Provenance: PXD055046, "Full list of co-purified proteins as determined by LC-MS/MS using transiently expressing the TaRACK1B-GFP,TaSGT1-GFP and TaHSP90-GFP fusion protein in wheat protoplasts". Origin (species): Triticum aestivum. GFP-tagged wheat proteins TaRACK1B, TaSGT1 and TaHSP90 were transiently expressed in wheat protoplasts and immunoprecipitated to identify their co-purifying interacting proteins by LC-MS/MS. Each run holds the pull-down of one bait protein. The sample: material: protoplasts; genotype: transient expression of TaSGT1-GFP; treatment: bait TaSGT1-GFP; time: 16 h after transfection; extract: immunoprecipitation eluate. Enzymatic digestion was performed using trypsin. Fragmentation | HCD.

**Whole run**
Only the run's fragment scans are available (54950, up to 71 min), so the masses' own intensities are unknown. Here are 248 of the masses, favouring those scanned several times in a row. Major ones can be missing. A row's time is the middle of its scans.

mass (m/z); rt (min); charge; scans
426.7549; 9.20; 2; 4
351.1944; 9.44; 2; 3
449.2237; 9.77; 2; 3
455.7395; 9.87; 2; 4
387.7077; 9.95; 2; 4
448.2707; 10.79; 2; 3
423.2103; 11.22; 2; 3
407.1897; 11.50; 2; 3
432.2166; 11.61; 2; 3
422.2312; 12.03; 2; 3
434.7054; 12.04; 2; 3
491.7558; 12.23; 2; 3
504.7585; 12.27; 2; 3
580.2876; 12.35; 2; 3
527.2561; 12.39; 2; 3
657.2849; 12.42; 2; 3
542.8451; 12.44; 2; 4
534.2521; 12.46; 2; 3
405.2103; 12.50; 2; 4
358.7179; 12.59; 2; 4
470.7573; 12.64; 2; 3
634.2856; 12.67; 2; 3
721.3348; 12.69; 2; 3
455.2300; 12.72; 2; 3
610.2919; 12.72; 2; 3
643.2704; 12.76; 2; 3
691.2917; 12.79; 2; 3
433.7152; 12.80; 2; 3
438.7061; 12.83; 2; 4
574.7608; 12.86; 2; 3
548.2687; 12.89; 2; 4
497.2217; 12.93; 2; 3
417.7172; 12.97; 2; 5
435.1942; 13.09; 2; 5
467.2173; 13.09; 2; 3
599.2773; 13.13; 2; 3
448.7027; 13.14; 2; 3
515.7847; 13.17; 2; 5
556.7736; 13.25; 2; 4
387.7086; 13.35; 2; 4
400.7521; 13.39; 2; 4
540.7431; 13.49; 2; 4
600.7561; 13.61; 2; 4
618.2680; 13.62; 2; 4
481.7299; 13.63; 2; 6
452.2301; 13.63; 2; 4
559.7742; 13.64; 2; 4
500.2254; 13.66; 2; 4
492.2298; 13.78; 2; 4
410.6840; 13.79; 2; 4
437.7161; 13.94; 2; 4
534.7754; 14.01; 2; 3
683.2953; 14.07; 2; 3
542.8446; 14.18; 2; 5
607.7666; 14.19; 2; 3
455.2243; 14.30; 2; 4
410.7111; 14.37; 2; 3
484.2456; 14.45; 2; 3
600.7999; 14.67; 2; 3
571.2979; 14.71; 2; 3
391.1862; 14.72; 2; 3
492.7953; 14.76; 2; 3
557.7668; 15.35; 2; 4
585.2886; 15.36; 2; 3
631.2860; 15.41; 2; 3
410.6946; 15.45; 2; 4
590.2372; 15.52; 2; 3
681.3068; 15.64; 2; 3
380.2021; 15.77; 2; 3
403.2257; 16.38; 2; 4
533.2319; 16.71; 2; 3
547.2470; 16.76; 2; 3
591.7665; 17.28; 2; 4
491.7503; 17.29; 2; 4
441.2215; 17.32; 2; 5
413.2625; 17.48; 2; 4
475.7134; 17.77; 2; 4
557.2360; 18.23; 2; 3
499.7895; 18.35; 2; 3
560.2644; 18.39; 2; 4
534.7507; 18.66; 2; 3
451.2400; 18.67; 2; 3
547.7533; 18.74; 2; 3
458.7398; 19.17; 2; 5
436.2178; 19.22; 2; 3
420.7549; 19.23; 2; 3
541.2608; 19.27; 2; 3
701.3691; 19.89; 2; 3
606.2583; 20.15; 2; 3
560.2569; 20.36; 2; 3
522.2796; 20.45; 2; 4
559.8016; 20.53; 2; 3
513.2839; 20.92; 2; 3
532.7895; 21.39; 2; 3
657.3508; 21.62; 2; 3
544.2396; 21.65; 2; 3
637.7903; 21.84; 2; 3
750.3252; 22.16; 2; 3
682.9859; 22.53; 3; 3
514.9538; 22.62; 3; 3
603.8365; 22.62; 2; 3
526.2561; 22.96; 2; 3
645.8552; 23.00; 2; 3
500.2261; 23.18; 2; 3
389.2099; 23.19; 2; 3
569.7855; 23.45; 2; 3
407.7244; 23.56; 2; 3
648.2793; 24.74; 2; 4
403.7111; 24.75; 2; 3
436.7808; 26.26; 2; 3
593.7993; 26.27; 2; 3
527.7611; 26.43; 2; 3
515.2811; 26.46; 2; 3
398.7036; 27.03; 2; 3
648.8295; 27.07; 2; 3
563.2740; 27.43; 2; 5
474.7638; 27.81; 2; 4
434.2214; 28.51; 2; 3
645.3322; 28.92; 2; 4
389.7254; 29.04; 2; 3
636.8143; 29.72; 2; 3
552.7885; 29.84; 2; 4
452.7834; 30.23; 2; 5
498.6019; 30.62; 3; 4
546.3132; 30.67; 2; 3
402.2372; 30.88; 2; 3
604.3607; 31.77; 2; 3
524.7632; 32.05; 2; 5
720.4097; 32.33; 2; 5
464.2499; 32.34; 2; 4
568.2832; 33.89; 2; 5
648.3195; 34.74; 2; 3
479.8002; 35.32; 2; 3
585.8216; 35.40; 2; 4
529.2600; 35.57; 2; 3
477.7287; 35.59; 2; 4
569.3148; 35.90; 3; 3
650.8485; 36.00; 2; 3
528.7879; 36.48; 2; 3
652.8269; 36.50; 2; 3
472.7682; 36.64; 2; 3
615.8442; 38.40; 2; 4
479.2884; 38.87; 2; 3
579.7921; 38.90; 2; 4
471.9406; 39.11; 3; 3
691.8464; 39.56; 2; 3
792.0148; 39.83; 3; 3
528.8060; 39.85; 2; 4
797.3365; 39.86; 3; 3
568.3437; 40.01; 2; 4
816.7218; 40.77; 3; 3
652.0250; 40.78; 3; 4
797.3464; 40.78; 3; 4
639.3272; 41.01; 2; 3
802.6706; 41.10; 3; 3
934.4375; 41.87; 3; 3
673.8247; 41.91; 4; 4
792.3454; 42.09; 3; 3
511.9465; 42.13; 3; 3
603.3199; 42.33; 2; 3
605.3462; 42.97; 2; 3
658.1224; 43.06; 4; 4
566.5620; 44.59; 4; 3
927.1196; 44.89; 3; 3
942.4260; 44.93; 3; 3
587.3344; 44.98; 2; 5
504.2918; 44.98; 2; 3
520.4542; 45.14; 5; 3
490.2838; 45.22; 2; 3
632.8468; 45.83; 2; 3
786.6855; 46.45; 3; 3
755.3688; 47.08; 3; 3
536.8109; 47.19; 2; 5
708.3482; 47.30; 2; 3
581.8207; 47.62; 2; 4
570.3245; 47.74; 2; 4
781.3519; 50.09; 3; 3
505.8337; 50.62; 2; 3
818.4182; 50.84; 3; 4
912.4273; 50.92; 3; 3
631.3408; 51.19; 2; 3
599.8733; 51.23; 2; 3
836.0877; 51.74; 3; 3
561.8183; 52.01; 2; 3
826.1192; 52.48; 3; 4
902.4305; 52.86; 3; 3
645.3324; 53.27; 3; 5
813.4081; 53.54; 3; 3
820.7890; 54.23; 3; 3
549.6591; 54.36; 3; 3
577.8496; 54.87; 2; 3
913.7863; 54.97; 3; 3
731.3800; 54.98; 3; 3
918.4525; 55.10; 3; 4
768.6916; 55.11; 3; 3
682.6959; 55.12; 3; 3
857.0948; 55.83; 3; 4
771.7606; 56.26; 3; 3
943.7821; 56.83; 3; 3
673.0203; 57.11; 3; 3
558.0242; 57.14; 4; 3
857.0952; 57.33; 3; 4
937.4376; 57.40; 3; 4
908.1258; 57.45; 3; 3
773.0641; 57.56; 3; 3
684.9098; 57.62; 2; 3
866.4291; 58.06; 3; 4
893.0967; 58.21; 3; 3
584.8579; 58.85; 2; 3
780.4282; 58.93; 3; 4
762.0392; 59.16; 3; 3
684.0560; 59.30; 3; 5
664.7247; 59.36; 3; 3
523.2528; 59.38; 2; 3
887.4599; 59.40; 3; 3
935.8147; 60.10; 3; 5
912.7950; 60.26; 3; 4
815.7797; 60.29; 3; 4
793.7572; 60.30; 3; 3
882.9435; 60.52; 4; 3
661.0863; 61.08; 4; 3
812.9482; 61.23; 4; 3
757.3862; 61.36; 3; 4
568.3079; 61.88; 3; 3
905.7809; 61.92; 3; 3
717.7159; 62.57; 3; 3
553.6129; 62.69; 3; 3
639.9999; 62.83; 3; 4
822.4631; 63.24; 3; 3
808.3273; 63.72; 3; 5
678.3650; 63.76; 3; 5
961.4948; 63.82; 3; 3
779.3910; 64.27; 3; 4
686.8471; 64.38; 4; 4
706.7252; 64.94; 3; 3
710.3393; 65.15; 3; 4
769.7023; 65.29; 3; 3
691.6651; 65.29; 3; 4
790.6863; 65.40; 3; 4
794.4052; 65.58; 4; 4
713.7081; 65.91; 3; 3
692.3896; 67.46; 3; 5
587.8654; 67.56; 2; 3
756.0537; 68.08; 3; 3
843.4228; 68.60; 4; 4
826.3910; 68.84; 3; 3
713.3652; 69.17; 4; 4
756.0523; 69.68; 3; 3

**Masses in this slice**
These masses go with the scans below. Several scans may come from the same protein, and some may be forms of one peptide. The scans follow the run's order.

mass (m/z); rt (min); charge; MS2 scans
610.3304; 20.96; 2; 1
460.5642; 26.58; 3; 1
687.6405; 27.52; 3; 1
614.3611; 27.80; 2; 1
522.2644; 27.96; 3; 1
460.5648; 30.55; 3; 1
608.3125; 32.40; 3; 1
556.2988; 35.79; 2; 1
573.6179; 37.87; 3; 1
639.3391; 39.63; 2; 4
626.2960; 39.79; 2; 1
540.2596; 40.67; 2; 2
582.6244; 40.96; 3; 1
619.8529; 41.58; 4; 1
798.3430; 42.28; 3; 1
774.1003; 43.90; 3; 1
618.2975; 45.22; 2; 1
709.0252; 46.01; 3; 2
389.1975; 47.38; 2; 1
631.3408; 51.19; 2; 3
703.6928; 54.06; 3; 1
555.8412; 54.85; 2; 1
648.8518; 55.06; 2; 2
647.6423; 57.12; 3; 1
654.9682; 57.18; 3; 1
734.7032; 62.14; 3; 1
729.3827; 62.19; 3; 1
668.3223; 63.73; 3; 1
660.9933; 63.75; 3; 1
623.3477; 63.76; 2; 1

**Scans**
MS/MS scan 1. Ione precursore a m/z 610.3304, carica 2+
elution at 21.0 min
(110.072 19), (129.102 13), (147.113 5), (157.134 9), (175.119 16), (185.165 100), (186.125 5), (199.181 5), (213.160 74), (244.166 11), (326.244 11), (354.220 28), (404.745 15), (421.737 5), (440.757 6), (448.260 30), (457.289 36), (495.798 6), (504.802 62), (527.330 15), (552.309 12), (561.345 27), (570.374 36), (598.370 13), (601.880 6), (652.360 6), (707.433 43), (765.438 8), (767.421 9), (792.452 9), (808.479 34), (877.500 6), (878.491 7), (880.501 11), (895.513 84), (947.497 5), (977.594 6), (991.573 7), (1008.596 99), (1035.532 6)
Fragment ions: 175.119 = y1 +R; 527.330 = y5; 598.370 = y6 +A; 792.452 = y8 +GH; 1035.532 = y11 +DGA; 157.134 = a2; 110.072 = imm(H)
What it could be:
#1 ALDGAGHAPAALR (confidence 90%)

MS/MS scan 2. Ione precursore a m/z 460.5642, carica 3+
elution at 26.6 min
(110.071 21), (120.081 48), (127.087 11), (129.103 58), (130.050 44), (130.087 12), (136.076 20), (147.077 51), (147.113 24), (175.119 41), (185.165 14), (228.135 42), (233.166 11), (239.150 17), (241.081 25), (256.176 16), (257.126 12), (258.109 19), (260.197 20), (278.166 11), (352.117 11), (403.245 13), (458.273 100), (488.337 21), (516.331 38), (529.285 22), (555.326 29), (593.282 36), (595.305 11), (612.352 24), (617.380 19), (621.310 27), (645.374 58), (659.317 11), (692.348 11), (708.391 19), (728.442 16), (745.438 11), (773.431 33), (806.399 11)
Fragment ions: 175.119 = y1 +R; 458.273 = y4 +PVS; 555.326 = y5 +P; 278.166 = y5(2+); 612.352 = y6 +G; 621.310 = b5; 120.081 = imm(F)
What it could be:
#1 KVMFDM(+15.99)GPPVSR (confidence 90%)

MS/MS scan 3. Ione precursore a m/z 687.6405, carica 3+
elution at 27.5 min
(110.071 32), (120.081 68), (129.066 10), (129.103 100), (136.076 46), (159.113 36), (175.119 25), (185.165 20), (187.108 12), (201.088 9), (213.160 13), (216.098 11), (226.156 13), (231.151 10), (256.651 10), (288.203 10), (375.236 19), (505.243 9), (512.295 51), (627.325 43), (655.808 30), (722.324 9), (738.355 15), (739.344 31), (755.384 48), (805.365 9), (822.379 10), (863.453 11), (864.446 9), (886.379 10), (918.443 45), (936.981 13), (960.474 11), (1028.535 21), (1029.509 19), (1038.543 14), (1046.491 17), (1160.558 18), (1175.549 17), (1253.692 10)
Fragment ions: 288.203 = y2 +RL; 375.236 = y3 +S; 512.295 = y4 +H; 256.651 = y4(2+); 627.325 = y5 +D; 755.384 = y6 +Q; 918.443 = y7 +Y; 1046.491 = y8 +Q; 1175.549 = y9 +E; 505.243 = b4; 739.344 = b6 +SF; 886.379 = b7 +M(+15.99); 738.355 = y6-NH3; 722.324 = b6-NH3; 822.379 = b7-CH4SO; 110.071 = imm(H); 120.081 = imm(F); 136.076 = imm(Y)
What it could be:
#1 KFNDSFM(+15.99)EQYQDHSRL (confidence 99%)

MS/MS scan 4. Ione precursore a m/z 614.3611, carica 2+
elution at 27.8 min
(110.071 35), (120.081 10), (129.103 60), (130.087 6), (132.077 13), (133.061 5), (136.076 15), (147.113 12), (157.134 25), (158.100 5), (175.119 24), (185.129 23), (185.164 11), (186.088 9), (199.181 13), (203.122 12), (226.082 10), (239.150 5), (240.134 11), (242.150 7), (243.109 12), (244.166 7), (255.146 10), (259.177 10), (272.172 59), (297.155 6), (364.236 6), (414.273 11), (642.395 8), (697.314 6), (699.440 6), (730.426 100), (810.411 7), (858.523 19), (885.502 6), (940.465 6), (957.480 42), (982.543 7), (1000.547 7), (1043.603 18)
Fragment ions: 175.119 = y1 +R; 272.172 = y2 +P; 730.426 = y6; 858.523 = y7 +K; 1043.603 = y9 +GQ; 185.129 = b2 +AL; 242.150 = b3 +G; 255.146 = y2-NH3; 157.134 = a2; 186.088 = internal GQ; 120.081 = imm(F)
What it could be:
#1 ALGQKPLTFPR (confidence 99%)

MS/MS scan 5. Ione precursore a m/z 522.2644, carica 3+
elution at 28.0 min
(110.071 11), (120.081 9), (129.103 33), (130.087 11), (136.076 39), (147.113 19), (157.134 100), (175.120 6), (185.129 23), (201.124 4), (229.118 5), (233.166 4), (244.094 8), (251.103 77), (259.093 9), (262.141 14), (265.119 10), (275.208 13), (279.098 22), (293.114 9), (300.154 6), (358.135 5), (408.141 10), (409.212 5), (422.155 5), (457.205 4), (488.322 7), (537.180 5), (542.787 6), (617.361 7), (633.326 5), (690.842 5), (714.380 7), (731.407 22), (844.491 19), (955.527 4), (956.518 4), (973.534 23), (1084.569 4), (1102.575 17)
Fragment ions: 147.113 = y1 +K; 275.208 = y2 +K; 488.322 = y4 +NV; 617.361 = y5 +E; 731.407 = y6 +N; 844.491 = y7 +L; 973.534 = y8 +E; 1102.575 = y9 +E; 633.326 = y10(2+) +Y; 690.842 = y11(2+) +D; 185.129 = b2 +AL; 300.154 = b3 +D; 129.103 = y1-H2O; 130.087 = y1-NH3; 714.380 = y6-NH3; 955.527 = y8-H2O; 1084.569 = y9-H2O; 542.787 = y9-H2O(2+); 157.134 = a2; 201.124 = internal LD-CO; 229.118 = internal LD; 244.094 = internal NE; 251.103 = internal DY-CO; 259.093 = internal EE; 265.119 = internal YE-CO; 279.098 = internal DY; 293.114 = internal YE; 358.135 = internal NEN; 408.141 = internal DYE; 422.155 = internal YEE; 457.205 = internal NENV; 537.180 = internal DYEE; 136.076 = imm(Y)
What it could be:
#1 ALDYEELNENVKK (confidence 99%)

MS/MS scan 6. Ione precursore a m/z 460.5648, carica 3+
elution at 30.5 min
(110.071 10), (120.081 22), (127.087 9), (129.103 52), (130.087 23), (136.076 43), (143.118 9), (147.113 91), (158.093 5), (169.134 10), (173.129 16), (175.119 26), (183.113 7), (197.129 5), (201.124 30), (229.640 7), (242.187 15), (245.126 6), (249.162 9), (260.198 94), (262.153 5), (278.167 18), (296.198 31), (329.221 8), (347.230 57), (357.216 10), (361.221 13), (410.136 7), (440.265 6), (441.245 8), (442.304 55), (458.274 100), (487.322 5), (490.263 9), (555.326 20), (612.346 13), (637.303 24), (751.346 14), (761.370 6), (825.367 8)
The same precursor as scan 2, but 4 min later. A modification may sit on another residue here, which would move the fragments between the two sites. Recurring here: that scan's y1, y4, y5, y5(2+) and y6.
Fragment ions: 175.119 = y1 +R; 262.153 = y2 +S; 361.221 = y3 +V; 458.274 = y4 +P; 229.640 = y4(2+); 555.326 = y5 +P; 278.167 = y5(2+); 612.346 = y6 +G; 637.303 = b5; 825.367 = b7 +MG; 158.093 = y1-NH3; 245.126 = y2-NH3; 440.265 = y4-H2O; 441.245 = y4-NH3; 761.370 = b7-CH4SO; 410.136 = internal M(+15.99)FD; 120.081 = imm(F)
What it could be:
#1 KVM(+15.99)FDMGPPVSR (confidence 95%)

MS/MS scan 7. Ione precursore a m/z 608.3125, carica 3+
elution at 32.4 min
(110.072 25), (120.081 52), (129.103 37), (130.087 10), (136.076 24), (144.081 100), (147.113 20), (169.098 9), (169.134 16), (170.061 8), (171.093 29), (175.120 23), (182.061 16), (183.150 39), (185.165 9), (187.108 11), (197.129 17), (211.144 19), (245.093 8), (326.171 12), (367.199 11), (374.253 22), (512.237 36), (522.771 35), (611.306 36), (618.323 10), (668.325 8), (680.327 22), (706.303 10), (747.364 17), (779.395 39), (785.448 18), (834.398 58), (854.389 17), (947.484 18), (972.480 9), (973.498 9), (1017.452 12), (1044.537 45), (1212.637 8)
Fragment ions: 147.113 = y1 +K; 374.253 = y3 +AR; 618.323 = y5 +ED; 747.364 = y6 +E; 834.398 = y7 +S; 947.484 = y8 +L; 1044.537 = y9 +P; 522.771 = y9(2+); 1212.637 = y11 +PA; 197.129 = b2 +VP; 611.306 = b6; 779.395 = b8 +PA; 129.103 = y1-H2O; 130.087 = y1-NH3; 169.134 = a2; 326.171 = internal PLD; 512.237 = internal PLDAD
What it could be:
#1 VPLDADPAPLSEEDARK (confidence 99%)

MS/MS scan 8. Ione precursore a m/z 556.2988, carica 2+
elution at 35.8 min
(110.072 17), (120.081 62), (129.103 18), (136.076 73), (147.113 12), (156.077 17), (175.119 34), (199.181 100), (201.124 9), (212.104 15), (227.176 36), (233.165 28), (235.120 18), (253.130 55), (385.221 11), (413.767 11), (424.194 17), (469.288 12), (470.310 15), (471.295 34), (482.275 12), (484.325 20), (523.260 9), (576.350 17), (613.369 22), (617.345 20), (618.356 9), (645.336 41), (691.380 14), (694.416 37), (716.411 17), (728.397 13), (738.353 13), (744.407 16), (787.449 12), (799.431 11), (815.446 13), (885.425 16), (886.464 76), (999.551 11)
Fragment ions: 156.077 = y1 +H; 253.130 = y2 +P; 424.194 = y4 +GN; 523.260 = y5 +V; 738.353 = y7 +TN; 885.425 = y8 +F; 227.176 = b2 +II; 235.120 = y2-H2O; 728.397 = b7-NH3; 199.181 = a2; 110.072 = imm(H); 120.081 = imm(F)
What it could be:
#1 IIFTNVGNPH (confidence 99%)

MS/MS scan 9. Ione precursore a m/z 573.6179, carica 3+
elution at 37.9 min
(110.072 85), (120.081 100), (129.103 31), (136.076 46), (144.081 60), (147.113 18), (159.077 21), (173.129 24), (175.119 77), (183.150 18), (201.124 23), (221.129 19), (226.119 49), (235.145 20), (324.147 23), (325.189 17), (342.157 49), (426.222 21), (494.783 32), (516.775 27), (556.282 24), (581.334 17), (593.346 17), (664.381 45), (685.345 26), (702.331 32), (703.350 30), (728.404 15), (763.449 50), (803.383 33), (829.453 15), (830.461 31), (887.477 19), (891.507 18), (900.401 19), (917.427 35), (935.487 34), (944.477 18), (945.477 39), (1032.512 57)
Fragment ions: 175.119 = y1 +R; 426.222 = y3 +NH; 702.331 = y5 +EF; 803.383 = y6 +T; 917.427 = y7 +N; 342.157 = b3 +GFH; 556.282 = b5 +IT; 703.350 = b6 +F; 900.401 = y7-NH3; 324.147 = b3-H2O; 685.345 = b6-H2O; 110.072 = imm(H); 120.081 = imm(F)
What it could be:
#1 GFHITFVNTEFNHR (confidence 99%)
Looks chimeric with: SAPQVAIFSAR (2+, m/z 573.82): 159.077 = b2; 593.346 = y5; 664.381 = y6; 763.449 = y7; 891.507 = y8

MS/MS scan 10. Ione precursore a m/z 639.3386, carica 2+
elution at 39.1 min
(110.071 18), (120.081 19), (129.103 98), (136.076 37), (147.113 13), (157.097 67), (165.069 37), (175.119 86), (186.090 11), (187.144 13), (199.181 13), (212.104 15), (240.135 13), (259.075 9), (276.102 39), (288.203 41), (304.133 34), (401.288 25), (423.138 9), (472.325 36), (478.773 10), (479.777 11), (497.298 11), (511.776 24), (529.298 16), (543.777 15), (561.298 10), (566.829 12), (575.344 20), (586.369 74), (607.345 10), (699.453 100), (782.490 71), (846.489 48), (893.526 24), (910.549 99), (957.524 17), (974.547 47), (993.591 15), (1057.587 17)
Fragment ions: 175.119 = y1 +R; 288.203 = y2 +I; 401.288 = y3 +I; 472.325 = y4 +A; 586.369 = y5 +N; 699.453 = y6 +L; 846.489 = y7 +M(+15.99); 974.547 = y8 +Q; 561.298 = y9(2+) +M(+15.99); 157.097 = b2 +GV; 304.133 = b3 +M(+15.99); 782.490 = y7-CH4SO; 910.549 = y8-CH4SO; 957.524 = y8-NH3; 1057.587 = y9-CH4SO; 529.298 = y9-CH4SO(2+); 240.135 = b3-CH4SO; 129.103 = a2; 607.345 = parent-CH4SO(2+); 276.102 = internal M(+15.99)Q; 423.138 = internal M(+15.99)QM(+15.99)
What it could be:
#1 GVM(+15.99)QM(+15.99)LNAIIR (confidence 99%)

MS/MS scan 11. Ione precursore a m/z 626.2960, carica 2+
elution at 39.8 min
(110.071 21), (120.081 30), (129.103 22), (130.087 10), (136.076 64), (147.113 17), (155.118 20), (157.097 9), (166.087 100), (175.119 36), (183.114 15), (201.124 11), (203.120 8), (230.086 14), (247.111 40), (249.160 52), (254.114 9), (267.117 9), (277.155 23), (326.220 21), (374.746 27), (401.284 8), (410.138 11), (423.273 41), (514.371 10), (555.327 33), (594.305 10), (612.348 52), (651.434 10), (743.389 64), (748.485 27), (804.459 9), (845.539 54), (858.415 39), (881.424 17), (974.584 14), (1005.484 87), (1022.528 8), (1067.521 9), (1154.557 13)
Against scan 2, this peptide measures about 128.09 Da lighter. The peaks in common include that scan's y1, y5 and y6.
Fragment ions: 175.119 = y1 +R; 555.327 = y5; 612.348 = y6 +G; 743.389 = y7 +M; 858.415 = y8 +D; 1005.484 = y9 +F; 247.111 = b2 +VM(+15.99); 183.114 = b2-CH4SO; 410.138 = internal M(+15.99)FD; 120.081 = imm(F)
What it could be:
#1 VM(+15.99)FDMGPPVSR (confidence 99%)
Looks chimeric with: YLEPPHIILR (2+, m/z 625.87): 277.155 = b2; 514.371 = y4; 651.434 = y5; 748.485 = y6; 845.539 = y7; 974.584 = y8

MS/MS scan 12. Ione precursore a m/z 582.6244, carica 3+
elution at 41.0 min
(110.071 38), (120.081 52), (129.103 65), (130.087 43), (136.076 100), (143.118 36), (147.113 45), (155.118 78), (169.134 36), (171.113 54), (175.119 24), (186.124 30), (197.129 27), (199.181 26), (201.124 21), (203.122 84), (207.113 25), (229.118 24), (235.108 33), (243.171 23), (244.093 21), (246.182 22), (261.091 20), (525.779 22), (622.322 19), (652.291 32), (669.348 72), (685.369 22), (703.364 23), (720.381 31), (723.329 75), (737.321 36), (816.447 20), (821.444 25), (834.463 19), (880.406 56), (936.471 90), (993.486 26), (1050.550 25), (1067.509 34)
Fragment ions: 175.119 = y1 +R; 737.321 = y7; 685.369 = b6; 821.444 = b8-H2O; 110.071 = imm(H); 136.076 = imm(Y)
What it could be:
#1 HYLSLAPGGLGAYSD(-18.01)SR (confidence 15%)
#2 HYLSLAPGGLGAYSDS(-18.01)R (confidence 10%)
#3 HYLSLAPGGLGAYS(-18.01)DSR (confidence 10%)
#4 something unlisted (confidence 65%)
Localization is not certain.

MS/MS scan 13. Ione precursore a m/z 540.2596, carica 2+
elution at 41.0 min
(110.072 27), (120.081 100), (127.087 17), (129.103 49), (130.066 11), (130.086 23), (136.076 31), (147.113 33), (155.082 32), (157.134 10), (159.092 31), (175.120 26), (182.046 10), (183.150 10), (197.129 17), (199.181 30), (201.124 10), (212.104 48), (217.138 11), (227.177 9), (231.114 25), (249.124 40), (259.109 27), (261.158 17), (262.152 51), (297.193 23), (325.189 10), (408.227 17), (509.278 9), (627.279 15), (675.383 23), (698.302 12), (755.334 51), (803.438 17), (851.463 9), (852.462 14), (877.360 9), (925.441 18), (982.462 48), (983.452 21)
Fragment ions: 175.120 = y1 +R; 262.152 = y2 +S; 627.279 = y5 +YSD; 755.334 = y7 +GA; 925.441 = y9 +GL; 982.462 = y10 +G; 155.082 = b2 +PG; 212.104 = b3 +G; 325.189 = b4 +L; 127.087 = a2; 297.193 = a4; 136.076 = imm(Y)
What it could be:
#1 PGGLGAYSDSR (confidence 99%)

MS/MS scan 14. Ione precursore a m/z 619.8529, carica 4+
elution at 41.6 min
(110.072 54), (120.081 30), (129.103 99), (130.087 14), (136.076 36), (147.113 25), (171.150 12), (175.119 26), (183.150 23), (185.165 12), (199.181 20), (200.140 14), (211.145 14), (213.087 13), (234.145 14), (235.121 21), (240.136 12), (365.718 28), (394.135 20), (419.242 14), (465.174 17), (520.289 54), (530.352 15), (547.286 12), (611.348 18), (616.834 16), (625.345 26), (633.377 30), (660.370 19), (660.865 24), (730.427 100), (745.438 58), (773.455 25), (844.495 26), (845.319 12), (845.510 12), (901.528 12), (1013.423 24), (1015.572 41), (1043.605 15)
Compared with scan 4, the neutral mass is about 1248.67 Da heavier. Recurring here: that scan's y1, y6 and y9.
Fragment ions: 175.119 = y1 +R; 419.242 = y3 +FP; 520.289 = y4 +T; 633.377 = y5 +L; 730.427 = y6 +P; 365.718 = y6(2+); 1043.605 = y9 +GQK; 530.352 = b4; 745.438 = b6 +TN; 901.528 = b8 +VG; 1015.572 = b9 +N; 625.345 = b11(2+) +PH; 660.865 = b12(2+) +A; 616.834 = b11-NH3(2+); 183.150 = internal PL-CO; 211.145 = internal PL; 235.121 = internal PH; 110.072 = imm(H); 120.081 = imm(F)
What it could be:
#1 RIIFTNVGNPHALGQKPLTFPR (confidence 99%)

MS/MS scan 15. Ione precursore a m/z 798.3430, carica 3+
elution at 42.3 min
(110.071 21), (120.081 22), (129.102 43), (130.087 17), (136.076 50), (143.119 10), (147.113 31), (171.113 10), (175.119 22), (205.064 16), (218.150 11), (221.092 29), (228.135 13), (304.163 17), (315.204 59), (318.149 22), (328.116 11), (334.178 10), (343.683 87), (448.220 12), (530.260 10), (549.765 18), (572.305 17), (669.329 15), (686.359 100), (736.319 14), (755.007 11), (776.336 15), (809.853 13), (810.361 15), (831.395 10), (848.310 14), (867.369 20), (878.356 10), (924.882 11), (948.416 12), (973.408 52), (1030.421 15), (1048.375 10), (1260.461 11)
Fragment ions: 175.119 = y1 +R; 304.163 = y2 +E; 686.359 = y5 +PRE; 343.683 = y5(2+); 549.765 = y9(2+); 736.319 = y12(2+) +EED; 809.853 = y13(2+) +F; 867.369 = y14(2+) +D; 924.882 = y15(2+) +D; 973.408 = y16(2+) +P; 1030.421 = y17(2+) +N; 221.092 = b2 +YG; 334.178 = b3 +L; 448.220 = b4 +N; 669.329 = y5-NH3; 143.119 = internal GL-CO; 171.113 = internal GL; 228.135 = internal LN; 328.116 = internal PDD; 120.081 = imm(F); 136.076 = imm(Y); 810.361 = y13(2+) 13C
What it could be:
#1 YGLNPDDFEEDAEPDPREER (confidence 99%)

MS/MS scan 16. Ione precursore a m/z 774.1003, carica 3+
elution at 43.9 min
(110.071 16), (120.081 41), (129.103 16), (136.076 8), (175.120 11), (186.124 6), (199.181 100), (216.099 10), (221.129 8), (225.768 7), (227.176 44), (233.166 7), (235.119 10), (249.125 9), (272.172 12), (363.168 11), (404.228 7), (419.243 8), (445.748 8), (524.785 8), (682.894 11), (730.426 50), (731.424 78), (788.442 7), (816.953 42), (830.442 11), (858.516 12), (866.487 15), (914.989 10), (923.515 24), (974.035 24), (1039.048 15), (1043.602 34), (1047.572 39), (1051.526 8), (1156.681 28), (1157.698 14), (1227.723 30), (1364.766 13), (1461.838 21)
Against scan 14, this peptide measures about 156.10 Da lighter. The peaks in common include that scan's y1, y3, y6 and y9.
Fragment ions: 175.120 = y1 +R; 272.172 = y2 +P; 419.243 = y3 +F; 730.426 = y6 +PLT; 858.516 = y7 +K; 1043.602 = y9 +GQ; 1156.681 = y10 +L; 1227.723 = y11 +A; 682.894 = y12(2+) +H; 1461.838 = y13 +P; 731.424 = y13(2+); 788.442 = y14(2+) +N; 816.953 = y15(2+) +G; 866.487 = y16(2+) +V; 923.515 = y17(2+) +N; 974.035 = y18(2+) +T; 1047.572 = y19(2+) +F; 227.176 = b2 +II; 914.989 = y17-NH3(2+); 1039.048 = y19-NH3(2+); 199.181 = a2; 216.099 = internal TN; 221.129 = internal FT-CO; 235.119 = internal PH; 249.125 = internal FT; 363.168 = internal FTN; 110.071 = imm(H); 120.081 = imm(F)
What it could be:
#1 IIFTNVGNPHALGQKPLTFPR (confidence 99%)

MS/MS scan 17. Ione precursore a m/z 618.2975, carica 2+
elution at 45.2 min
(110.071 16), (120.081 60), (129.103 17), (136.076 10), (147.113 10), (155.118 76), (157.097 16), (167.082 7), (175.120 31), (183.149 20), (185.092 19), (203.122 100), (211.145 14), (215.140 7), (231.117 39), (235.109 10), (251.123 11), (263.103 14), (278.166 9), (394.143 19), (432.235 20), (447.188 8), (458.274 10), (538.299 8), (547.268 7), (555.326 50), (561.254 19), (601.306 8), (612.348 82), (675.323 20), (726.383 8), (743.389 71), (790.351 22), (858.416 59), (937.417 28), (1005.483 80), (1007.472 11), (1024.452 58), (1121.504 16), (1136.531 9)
Relative to scan 11, the neutral mass is about 16.00 Da lighter. Recurring here: scan 11's y1, y5, y6, y7, y8 and y9. Shifted by that mass: scan 11's b2 to 231.117.
Fragment ions: 175.120 = y1 +R; 458.274 = y4 +PVS; 555.326 = y5 +P; 278.166 = y5(2+); 612.348 = y6 +G; 743.389 = y7 +M; 858.416 = y8 +D; 1005.483 = y9 +F; 1136.531 = y10 +M; 231.117 = b2 +VM; 538.299 = y5-NH3; 203.122 = a2; 235.109 = internal FD-CO; 263.103 = internal FD; 394.143 = internal MFD; 120.081 = imm(F)
What it could be:
#1 VMFDMGPPVSR (confidence 99%)

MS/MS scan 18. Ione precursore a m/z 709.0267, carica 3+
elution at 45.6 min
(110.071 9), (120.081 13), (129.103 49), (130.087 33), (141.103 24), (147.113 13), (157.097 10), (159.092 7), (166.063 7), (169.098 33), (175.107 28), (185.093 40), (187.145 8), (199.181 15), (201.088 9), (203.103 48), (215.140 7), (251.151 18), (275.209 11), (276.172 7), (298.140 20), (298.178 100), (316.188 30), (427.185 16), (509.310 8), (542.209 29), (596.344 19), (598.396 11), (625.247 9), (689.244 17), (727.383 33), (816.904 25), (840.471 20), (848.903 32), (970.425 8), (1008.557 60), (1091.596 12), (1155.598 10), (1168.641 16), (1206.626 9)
Fragment ions: 147.113 = y1 +K; 275.209 = y2 +K; 509.310 = y4 +SF; 596.344 = y5 +S; 727.383 = y6 +M; 840.471 = y7 +I; 1008.557 = y9 +PA; 1155.598 = y10 +M(+15.99); 848.903 = y15(2+); 203.103 = b2 +TT; 316.188 = b3 +I; 129.103 = y1-H2O; 130.087 = y1-NH3; 1091.596 = y10-CH4SO; 1206.626 = y11-CH4SO; 816.904 = y15-CH4SO(2+); 185.093 = b2-H2O; 298.178 = b3-H2O; 175.107 = a2; 141.103 = internal PA-CO; 169.098 = internal PA; 187.145 = internal TI-CO; 201.088 = internal AE; 215.140 = internal TI; 276.172 = internal FK; 298.140 = internal PAE; 427.185 = internal PAEE; 542.209 = internal PAEED; 689.244 = internal PAEEDM(+15.99); 120.081 = imm(F)
What it could be:
#1 TTILPAEEDM(+15.99)PAIMSSFKK (confidence 99%)

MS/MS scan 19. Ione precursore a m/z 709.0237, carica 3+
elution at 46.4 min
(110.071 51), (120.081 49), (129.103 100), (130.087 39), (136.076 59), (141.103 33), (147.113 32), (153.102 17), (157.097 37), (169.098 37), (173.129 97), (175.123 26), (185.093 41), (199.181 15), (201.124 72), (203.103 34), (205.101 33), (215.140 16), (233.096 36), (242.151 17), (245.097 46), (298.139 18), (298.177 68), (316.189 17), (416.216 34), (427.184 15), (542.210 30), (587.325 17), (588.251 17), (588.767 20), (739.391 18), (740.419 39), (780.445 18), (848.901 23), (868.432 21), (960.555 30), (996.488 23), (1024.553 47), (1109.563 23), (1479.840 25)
Fragment ions: 147.113 = y1 +K; 1024.553 = y9; 848.901 = y15(2+); 203.103 = b2 +TT; 316.189 = b3 +I; 129.103 = y1-H2O; 130.087 = y1-NH3; 960.555 = y9-CH4SO; 185.093 = b2-H2O; 298.177 = b3-H2O; 298.139 = internal PAE; 427.184 = internal PAEE; 542.210 = internal PAEED; 120.081 = imm(F)
What it could be:
#1 TTILPAEEDMPAIM(+15.99)SSFKK (confidence 40%)
#2 something unlisted (confidence 60%)

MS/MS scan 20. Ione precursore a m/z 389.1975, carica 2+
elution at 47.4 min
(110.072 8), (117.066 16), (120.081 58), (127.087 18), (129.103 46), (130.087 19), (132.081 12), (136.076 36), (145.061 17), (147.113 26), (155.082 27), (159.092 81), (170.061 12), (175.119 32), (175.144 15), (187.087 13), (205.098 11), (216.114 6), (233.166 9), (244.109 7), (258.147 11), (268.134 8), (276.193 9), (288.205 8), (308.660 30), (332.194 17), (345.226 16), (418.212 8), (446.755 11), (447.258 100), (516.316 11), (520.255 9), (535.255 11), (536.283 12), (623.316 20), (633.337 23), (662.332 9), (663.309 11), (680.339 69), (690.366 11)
Fragment ions: 147.113 = y1 +K; 332.194 = y3 +GQ; 536.283 = y5 +GF; 623.316 = y6 +S; 680.339 = y7 +G; 155.082 = b2 +PG; 129.103 = y1-H2O; 130.087 = y1-NH3; 258.147 = y2-NH3; 662.332 = y7-H2O; 663.309 = y7-NH3; 127.087 = a2; 120.081 = imm(F)
What it could be:
#1 PGSGFGQK (confidence 99%)

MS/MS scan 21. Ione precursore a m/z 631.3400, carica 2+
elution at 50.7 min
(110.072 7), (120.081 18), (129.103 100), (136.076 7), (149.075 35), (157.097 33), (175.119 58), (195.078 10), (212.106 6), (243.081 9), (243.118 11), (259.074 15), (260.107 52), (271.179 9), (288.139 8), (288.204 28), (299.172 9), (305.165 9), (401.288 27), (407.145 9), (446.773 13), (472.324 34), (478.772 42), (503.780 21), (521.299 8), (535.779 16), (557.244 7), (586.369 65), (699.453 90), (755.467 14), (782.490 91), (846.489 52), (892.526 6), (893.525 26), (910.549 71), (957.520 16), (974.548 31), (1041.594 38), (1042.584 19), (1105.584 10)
Against scan 10, this peptide measures about 16.00 Da lighter. Recurring here: that scan's y1, y2, y3, y4, y5, y6, y7 and y8. Shifted by that mass: that scan's b3 to 288.139.
Fragment ions: 175.119 = y1 +R; 288.204 = y2 +I; 401.288 = y3 +I; 472.324 = y4 +A; 586.369 = y5 +N; 699.453 = y6 +L; 846.489 = y7 +M(+15.99); 974.548 = y8 +Q; 1105.584 = y9 +M; 157.097 = b2 +GV; 288.139 = b3 +M; 271.179 = y2-NH3; 782.490 = y7-CH4SO; 910.549 = y8-CH4SO; 957.520 = y8-NH3; 1041.594 = y9-CH4SO; 129.103 = a2; 260.107 = internal MQ; 299.172 = internal LNA; 407.145 = internal MQM(+15.99)
What it could be:
#1 GVMQM(+15.99)LNAIIR (confidence 99%)

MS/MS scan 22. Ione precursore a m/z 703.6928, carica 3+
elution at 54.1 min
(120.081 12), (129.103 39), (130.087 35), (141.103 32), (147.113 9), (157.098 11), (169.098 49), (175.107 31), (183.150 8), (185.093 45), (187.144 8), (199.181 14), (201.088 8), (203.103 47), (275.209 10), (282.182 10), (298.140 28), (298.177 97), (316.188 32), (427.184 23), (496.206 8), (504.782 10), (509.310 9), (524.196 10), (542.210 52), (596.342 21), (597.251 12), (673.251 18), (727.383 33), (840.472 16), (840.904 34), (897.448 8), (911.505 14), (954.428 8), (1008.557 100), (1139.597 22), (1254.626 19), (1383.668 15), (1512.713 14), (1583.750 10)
Against scan 18, the neutral mass is about 16.00 Da lighter. The peaks in common include scan 18's b3, y1, y2, y4, y5, y6, y7 and y9. Shifted by that mass, divided by the ion's charge: scan 18's y10 to 1139.597, y15(2+) to 840.904.
Fragment ions: 147.113 = y1 +K; 275.209 = y2 +K; 509.310 = y4 +SF; 596.342 = y5 +S; 727.383 = y6 +M; 840.472 = y7 +I; 911.505 = y8 +A; 1008.557 = y9 +P; 504.782 = y9(2+); 1139.597 = y10 +M; 1254.626 = y11 +D; 1383.668 = y12 +E; 1512.713 = y13 +E; 1583.750 = y14 +A; 840.904 = y15(2+) +P; 897.448 = y16(2+) +L; 203.103 = b2 +TT; 316.188 = b3 +I; 129.103 = y1-H2O; 130.087 = y1-NH3; 185.093 = b2-H2O; 298.177 = b3-H2O; 175.107 = a2; 141.103 = internal PA-CO; 169.098 = internal PA; 201.088 = internal AE; 282.182 = internal LPA; 298.140 = internal PAE; 427.184 = internal PAEE; 542.210 = internal PAEED; 673.251 = internal PAEEDM; 120.081 = imm(F)
What it could be:
#1 TTILPAEEDMPAIMSSFKK (confidence 99%)

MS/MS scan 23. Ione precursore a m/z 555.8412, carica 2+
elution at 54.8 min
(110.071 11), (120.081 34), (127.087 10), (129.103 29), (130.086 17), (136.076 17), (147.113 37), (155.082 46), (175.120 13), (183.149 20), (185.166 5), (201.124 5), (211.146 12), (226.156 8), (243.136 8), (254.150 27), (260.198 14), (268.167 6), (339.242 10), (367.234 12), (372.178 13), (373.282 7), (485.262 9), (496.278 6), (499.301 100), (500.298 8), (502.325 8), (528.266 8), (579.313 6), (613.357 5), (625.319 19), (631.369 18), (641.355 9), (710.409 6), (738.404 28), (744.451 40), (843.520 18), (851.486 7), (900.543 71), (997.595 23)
Fragment ions: 147.113 = y1 +K; 260.198 = y2 +I; 373.282 = y3 +L; 502.325 = y4 +E; 631.369 = y5 +E; 744.451 = y6 +I; 843.520 = y7 +V; 900.543 = y8 +G; 997.595 = y9 +P; 499.301 = y9(2+); 211.146 = b2 +IP; 268.167 = b3 +G; 367.234 = b4 +V; 738.404 = b7 +IEE; 851.486 = b8 +L; 129.103 = y1-H2O; 130.086 = y1-NH3; 613.357 = y5-H2O; 183.149 = a2; 339.242 = a4; 710.409 = a7; 127.087 = internal PG-CO; 155.082 = internal PG; 243.136 = internal IE; 254.150 = internal PGV; 372.178 = internal IEE; 485.262 = internal IEEL; 496.278 = internal PGVIE; 625.319 = internal PGVIEE
What it could be:
#1 IPGVIEELIK (confidence 99%)

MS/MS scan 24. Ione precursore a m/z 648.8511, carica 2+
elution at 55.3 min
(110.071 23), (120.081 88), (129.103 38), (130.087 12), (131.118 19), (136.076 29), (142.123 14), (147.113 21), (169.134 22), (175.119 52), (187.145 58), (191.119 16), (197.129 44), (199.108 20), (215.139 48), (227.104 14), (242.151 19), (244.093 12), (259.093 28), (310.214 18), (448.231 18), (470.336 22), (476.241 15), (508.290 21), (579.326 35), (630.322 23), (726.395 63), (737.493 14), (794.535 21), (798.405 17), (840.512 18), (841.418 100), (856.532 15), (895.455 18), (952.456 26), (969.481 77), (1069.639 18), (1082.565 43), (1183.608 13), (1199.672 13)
Fragment ions: 175.119 = y1 +R; 508.290 = y4 +AVY; 579.326 = y5 +A; 726.395 = y6 +F; 841.418 = y7 +D; 969.481 = y8 +Q; 1082.565 = y9 +L; 1183.608 = y10 +T; 215.139 = b2 +LT; 952.456 = y8-NH3; 476.241 = y8-H2O(2+); 197.129 = b2-H2O; 310.214 = b3-H2O; 187.145 = a2; 242.151 = internal LQ; 244.093 = internal QD; 120.081 = imm(F); 136.076 = imm(Y)
What it could be:
#1 LTLQDFAAVYR (confidence 99%)

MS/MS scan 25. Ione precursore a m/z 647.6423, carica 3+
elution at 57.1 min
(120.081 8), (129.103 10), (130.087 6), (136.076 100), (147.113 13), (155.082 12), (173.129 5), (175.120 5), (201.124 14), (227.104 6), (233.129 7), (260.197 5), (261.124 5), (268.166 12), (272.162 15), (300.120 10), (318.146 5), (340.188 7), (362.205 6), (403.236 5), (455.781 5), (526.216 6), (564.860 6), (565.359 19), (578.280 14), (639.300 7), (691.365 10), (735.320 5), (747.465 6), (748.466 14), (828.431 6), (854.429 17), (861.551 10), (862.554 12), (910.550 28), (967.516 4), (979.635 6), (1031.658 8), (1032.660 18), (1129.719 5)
Fragment ions: 147.113 = y1 +K; 362.205 = y4 +GAS; 578.280 = y6 +TD; 691.365 = y7 +L; 854.429 = y8 +Y; 967.516 = y9 +I; 129.103 = y1-H2O; 130.087 = y1-NH3; 300.120 = internal PSD; 318.146 = internal GYP; 340.188 = internal PEL; 526.216 = internal PSDPE; 639.300 = internal PSDPEL; 136.076 = imm(Y)
What it could be:
#1 DGYPSDPELIYLTDGASK (confidence 90%)

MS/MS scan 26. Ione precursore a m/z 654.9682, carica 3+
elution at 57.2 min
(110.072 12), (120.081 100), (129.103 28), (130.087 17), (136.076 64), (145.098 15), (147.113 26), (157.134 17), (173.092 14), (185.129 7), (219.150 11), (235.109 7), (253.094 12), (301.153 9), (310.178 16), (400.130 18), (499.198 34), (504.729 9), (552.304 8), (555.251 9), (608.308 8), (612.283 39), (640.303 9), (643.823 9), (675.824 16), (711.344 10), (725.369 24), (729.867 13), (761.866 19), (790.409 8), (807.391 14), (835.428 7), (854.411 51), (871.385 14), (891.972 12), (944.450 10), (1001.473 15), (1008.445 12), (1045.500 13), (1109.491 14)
Fragment ions: no ion series assigned
What it could be: unassigned

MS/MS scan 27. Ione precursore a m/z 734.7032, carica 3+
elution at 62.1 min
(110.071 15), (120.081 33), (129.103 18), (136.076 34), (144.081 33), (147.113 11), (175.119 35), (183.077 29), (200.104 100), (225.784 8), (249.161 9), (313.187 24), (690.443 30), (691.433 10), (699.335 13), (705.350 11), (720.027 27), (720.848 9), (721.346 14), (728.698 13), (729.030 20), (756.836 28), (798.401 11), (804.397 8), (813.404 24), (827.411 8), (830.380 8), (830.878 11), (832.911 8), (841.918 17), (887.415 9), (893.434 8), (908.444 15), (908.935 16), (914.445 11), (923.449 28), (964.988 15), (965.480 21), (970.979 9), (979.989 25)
Fragment ions: 175.119 = y1 +R; 813.404 = y16(2+); 200.104 = b2 +AQ; 313.187 = b3 +L; 804.397 = y16-H2O(2+); 183.077 = b2-NH3; 728.698 = parent-H2O(3+); 729.030 = parent-NH3(3+); 120.081 = imm(F); 136.076 = imm(Y)
What it could be:
#1 AQLYTPSVGGLSANDFIIAAR with a potassium ion in place of a proton (+37.956 Da); the site is not settled (confidence 40%)
#2 something unlisted (confidence 60%)

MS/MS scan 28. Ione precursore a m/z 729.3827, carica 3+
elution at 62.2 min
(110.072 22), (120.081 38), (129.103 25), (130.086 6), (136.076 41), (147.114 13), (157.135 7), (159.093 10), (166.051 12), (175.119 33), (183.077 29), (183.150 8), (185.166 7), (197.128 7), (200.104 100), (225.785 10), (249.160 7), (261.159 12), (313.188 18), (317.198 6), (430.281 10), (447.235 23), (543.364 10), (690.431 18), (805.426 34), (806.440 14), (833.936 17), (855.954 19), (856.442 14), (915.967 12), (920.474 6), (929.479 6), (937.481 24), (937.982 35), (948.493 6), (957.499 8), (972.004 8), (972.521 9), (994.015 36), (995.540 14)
Fragment ions: 175.119 = y1 +R; 317.198 = y3 +AA; 430.281 = y4 +I; 543.364 = y5 +I; 690.431 = y6 +F; 805.426 = y16(2+); 855.954 = y17(2+) +T; 937.481 = y18(2+) +Y; 994.015 = y19(2+) +L; 200.104 = b2 +AQ; 313.188 = b3 +L; 183.077 = b2-NH3; 261.159 = internal FI; 120.081 = imm(F); 136.076 = imm(Y); 937.982 = y18(2+) 13C
What it could be:
#1 AQLYTPSVGGLSANDFIIAAR and a sodium ion in place of a proton (+21.982 Da), position not fixed by the fragments (confidence 40%)
#2 something unlisted (confidence 60%)

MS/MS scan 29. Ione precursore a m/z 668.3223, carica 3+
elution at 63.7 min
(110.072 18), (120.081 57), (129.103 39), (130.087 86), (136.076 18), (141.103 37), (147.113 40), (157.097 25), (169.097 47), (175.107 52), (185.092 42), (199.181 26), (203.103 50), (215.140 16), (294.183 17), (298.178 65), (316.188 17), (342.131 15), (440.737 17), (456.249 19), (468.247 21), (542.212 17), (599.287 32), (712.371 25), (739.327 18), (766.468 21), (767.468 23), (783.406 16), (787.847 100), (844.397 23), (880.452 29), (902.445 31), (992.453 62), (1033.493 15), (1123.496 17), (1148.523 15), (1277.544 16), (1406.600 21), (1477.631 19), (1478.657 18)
Compared with scan 22, this peptide measures about 106.11 Da lighter. Shared peaks include that scan's b2, b3 and y1. Shifted by that mass, divided by the ion's charge: scan 22's y11 to 1148.523 (y10 here), y12 to 1277.544 (y11 here), y13 to 1406.600 (y12 here), y14 to 1477.631 (y13 here), y15(2+) to 787.847 (y14(2+) here).
Fragment ions: 147.113 = y1 +K; 294.183 = y2 +F; 468.247 = y4 +SS; 599.287 = y5 +M; 712.371 = y6 +I; 783.406 = y7 +A; 880.452 = y8 +P; 440.737 = y8(2+); 1148.523 = y10 +D(+21.98)M; 1277.544 = y11 +E; 1406.600 = y12 +E; 1477.631 = y13 +A; 739.327 = y13(2+); 787.847 = y14(2+) +P; 844.397 = y15(2+) +L; 203.103 = b2 +TT; 316.188 = b3 +I; 992.453 = b9; 1123.496 = b10 +M; 129.103 = y1-H2O; 130.087 = y1-NH3; 185.092 = b2-H2O; 298.178 = b3-H2O; 175.107 = a2; 141.103 = internal PA-CO; 169.097 = internal PA; 215.140 = internal TI; 120.081 = imm(F)
What it could be:
#1 TTILPAEEDMPAIMSSFK with a sodium ion in place of a proton (+21.982 Da); the site is not settled (confidence 90%)

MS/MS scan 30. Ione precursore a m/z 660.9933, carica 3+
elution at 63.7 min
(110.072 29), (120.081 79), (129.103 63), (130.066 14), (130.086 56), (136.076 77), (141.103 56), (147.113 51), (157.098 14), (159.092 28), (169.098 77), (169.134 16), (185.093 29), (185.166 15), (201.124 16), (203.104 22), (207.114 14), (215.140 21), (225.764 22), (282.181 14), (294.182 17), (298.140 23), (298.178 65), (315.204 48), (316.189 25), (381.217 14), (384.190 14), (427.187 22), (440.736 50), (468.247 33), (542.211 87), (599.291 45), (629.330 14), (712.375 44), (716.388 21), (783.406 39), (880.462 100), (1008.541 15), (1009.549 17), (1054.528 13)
Compared with scan 29, the neutral mass is about 21.99 Da lighter. Shared peaks include that scan's y1, y2, y4, y5, y6, y7, y8 and y8(2+).
Fragment ions: 147.113 = y1 +K; 294.182 = y2 +F; 381.217 = y3 +S; 468.247 = y4 +S; 599.291 = y5 +M; 712.375 = y6 +I; 783.406 = y7 +A; 880.462 = y8 +P; 440.736 = y8(2+); 203.104 = b2 +TT; 316.189 = b3 +I; 129.103 = y1-H2O; 130.086 = y1-NH3; 185.093 = b2-H2O; 298.178 = b3-H2O; 141.103 = internal PA-CO; 169.098 = internal PA; 215.140 = internal TI; 282.181 = internal LPA; 298.140 = internal PAE; 427.187 = internal PAEE; 542.211 = internal PAEED; 120.081 = imm(F)
What it could be:
#1 TTILPAEEDMPAIMSSFK (confidence 99%)

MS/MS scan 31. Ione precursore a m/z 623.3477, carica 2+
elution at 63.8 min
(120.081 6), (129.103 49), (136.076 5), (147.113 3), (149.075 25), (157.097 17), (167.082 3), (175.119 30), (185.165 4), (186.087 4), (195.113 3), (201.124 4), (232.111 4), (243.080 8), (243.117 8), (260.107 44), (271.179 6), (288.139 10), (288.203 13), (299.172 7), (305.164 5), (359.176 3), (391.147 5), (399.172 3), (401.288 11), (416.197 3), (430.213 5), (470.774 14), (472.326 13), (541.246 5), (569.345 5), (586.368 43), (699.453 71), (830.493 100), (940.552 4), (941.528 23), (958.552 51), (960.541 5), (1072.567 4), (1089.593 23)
Compared with scan 21, this peptide measures about 15.98 Da lighter. The peaks in common include that scan's b2, b3, y1, y2, y3, y4, y5 and y6. Shifted by that mass: that scan's y7 to 830.493, y8 to 958.552, y9 to 1089.593.
Fragment ions: 175.119 = y1 +R; 288.203 = y2 +I; 401.288 = y3 +I; 472.326 = y4 +A; 586.368 = y5 +N; 699.453 = y6 +L; 830.493 = y7 +M; 958.552 = y8 +Q; 1089.593 = y9 +M; 157.097 = b2 +GV; 288.139 = b3 +M; 416.197 = b4 +Q; 271.179 = y2-NH3; 569.345 = y5-NH3; 941.528 = y8-NH3; 1072.567 = y9-NH3; 399.172 = b4-NH3; 129.103 = a2; 186.087 = internal NA; 232.111 = internal MQ-CO; 260.107 = internal MQ; 299.172 = internal LNA; 359.176 = internal VMQ; 391.147 = internal MQM; 430.213 = internal MLNA
What it could be:
#1 GVMQMLNAIIR (confidence 90%)

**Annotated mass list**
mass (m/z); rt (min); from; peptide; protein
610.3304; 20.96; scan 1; ALDGAGHAPAALR; 4a-hydroxytetrahydrobiopterin dehydratase (A0A3B6U6R2)
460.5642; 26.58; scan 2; KVMFDM(+15.99)GPPVSR; Alanine aminotransferase 2 (W5AUD8)
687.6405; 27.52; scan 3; KFNDSFM(+15.99)EQYQDHSRL; Alanine aminotransferase 2 (W5AUD8)
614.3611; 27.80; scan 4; ALGQKPLTFPR; Alanine aminotransferase 2 (W5AUD8)
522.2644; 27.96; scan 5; ALDYEELNENVKK; Alanine aminotransferase 2 (W5AUD8)
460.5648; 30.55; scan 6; KVM(+15.99)FDMGPPVSR; Alanine aminotransferase 2 (W5AUD8)
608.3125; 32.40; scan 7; VPLDADPAPLSEEDARK; a variant or close relative of 4a-hydroxytetrahydrobiopterin dehydratase (A0A3B6U6R2)
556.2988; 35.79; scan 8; IIFTNVGNPH; Alanine aminotransferase 2 (W5AUD8)
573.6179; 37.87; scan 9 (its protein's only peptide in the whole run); GFHITFVNTEFNHR; Glycosyltransferase (A0A3B5XUZ4) (rests on one peptide)
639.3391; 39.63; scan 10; GVM(+15.99)QM(+15.99)LNAIIR; Alanine aminotransferase 2 (W5AUD8)
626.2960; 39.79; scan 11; VM(+15.99)FDMGPPVSR; Alanine aminotransferase 2 (W5AUD8)
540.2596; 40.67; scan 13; PGGLGAYSDSR; Alanine aminotransferase 2 (W5AUD8)
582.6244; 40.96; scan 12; HYLSLAPGGLGAYSD(-18.01)SR (only a guess); Alanine aminotransferase 2 (W5AUD8), if the peptide is right
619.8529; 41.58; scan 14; RIIFTNVGNPHALGQKPLTFPR; Alanine aminotransferase 2 (W5AUD8)
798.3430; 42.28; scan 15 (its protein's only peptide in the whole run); YGLNPDDFEEDAEPDPREER; Uncharacterized protein (A0A3B6HW09) (rests on one peptide)
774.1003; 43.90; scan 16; IIFTNVGNPHALGQKPLTFPR; Alanine aminotransferase 2 (W5AUD8)
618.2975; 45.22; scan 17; VMFDMGPPVSR; Alanine aminotransferase 2 (W5AUD8)
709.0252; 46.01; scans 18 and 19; TTILPAEEDM(+15.99)PAIMSSFKK; Alanine aminotransferase 2 (W5AUD8)
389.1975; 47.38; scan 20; PGSGFGQK; Alanine aminotransferase 2 (W5AUD8)
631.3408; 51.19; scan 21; GVMQM(+15.99)LNAIIR; Alanine aminotransferase 2 (W5AUD8)
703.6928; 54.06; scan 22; TTILPAEEDMPAIMSSFKK; Alanine aminotransferase 2 (W5AUD8)
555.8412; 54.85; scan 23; IPGVIEELIK; FRIGIDA-like protein (A0A3B5Y6B7)
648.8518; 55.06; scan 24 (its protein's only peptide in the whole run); LTLQDFAAVYR; Smr domain-containing protein (A0A3B6LWT7) (rests on one peptide)
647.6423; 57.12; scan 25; DGYPSDPELIYLTDGASK; Alanine aminotransferase 2 (W5AUD8)
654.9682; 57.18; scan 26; not assigned; -
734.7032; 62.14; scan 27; AQLYTPSVGGLSANDFIIAAR plus a potassium ion in place of a proton (+37.956 Da), site not determined (only a guess); 4a-hydroxytetrahydrobiopterin dehydratase (A0A3B6U6R2), if the peptide is right
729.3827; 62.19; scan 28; AQLYTPSVGGLSANDFIIAAR, carrying a sodium ion in place of a proton (+21.982 Da) at an undetermined site (only a guess); 4a-hydroxytetrahydrobiopterin dehydratase (A0A3B6U6R2), if the peptide is right
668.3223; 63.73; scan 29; TTILPAEEDMPAIMSSFK with a sodium ion in place of a proton (+21.982 Da); the site is not settled; Alanine aminotransferase 2 (W5AUD8)
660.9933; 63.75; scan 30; TTILPAEEDMPAIMSSFK; Alanine aminotransferase 2 (W5AUD8)
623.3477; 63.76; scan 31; GVMQMLNAIIR; Alanine aminotransferase 2 (W5AUD8)

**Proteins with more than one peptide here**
- Scans 1 and 7: 2 peptides of 4a-hydroxytetrahydrobiopterin dehydratase (LOC123099184, A0A3B6U6R2) or of its close relatives. Scans 27 and 28 may belong here too.
- Scans 2, 3, 4, 5, 6, 8, 10, 11, 13, 14, 16, 17, 18, 20, 21, 22, 25, 29, 30 and 31: 14 peptides of Alanine aminotransferase 2 (LOC123188854, W5AUD8). These scans cover residues 6-18, 40-61, 98-108, 125-153, 269-280, 431-438 and 446-479 of its 479 residues. Scans 12 and 19 may belong here too.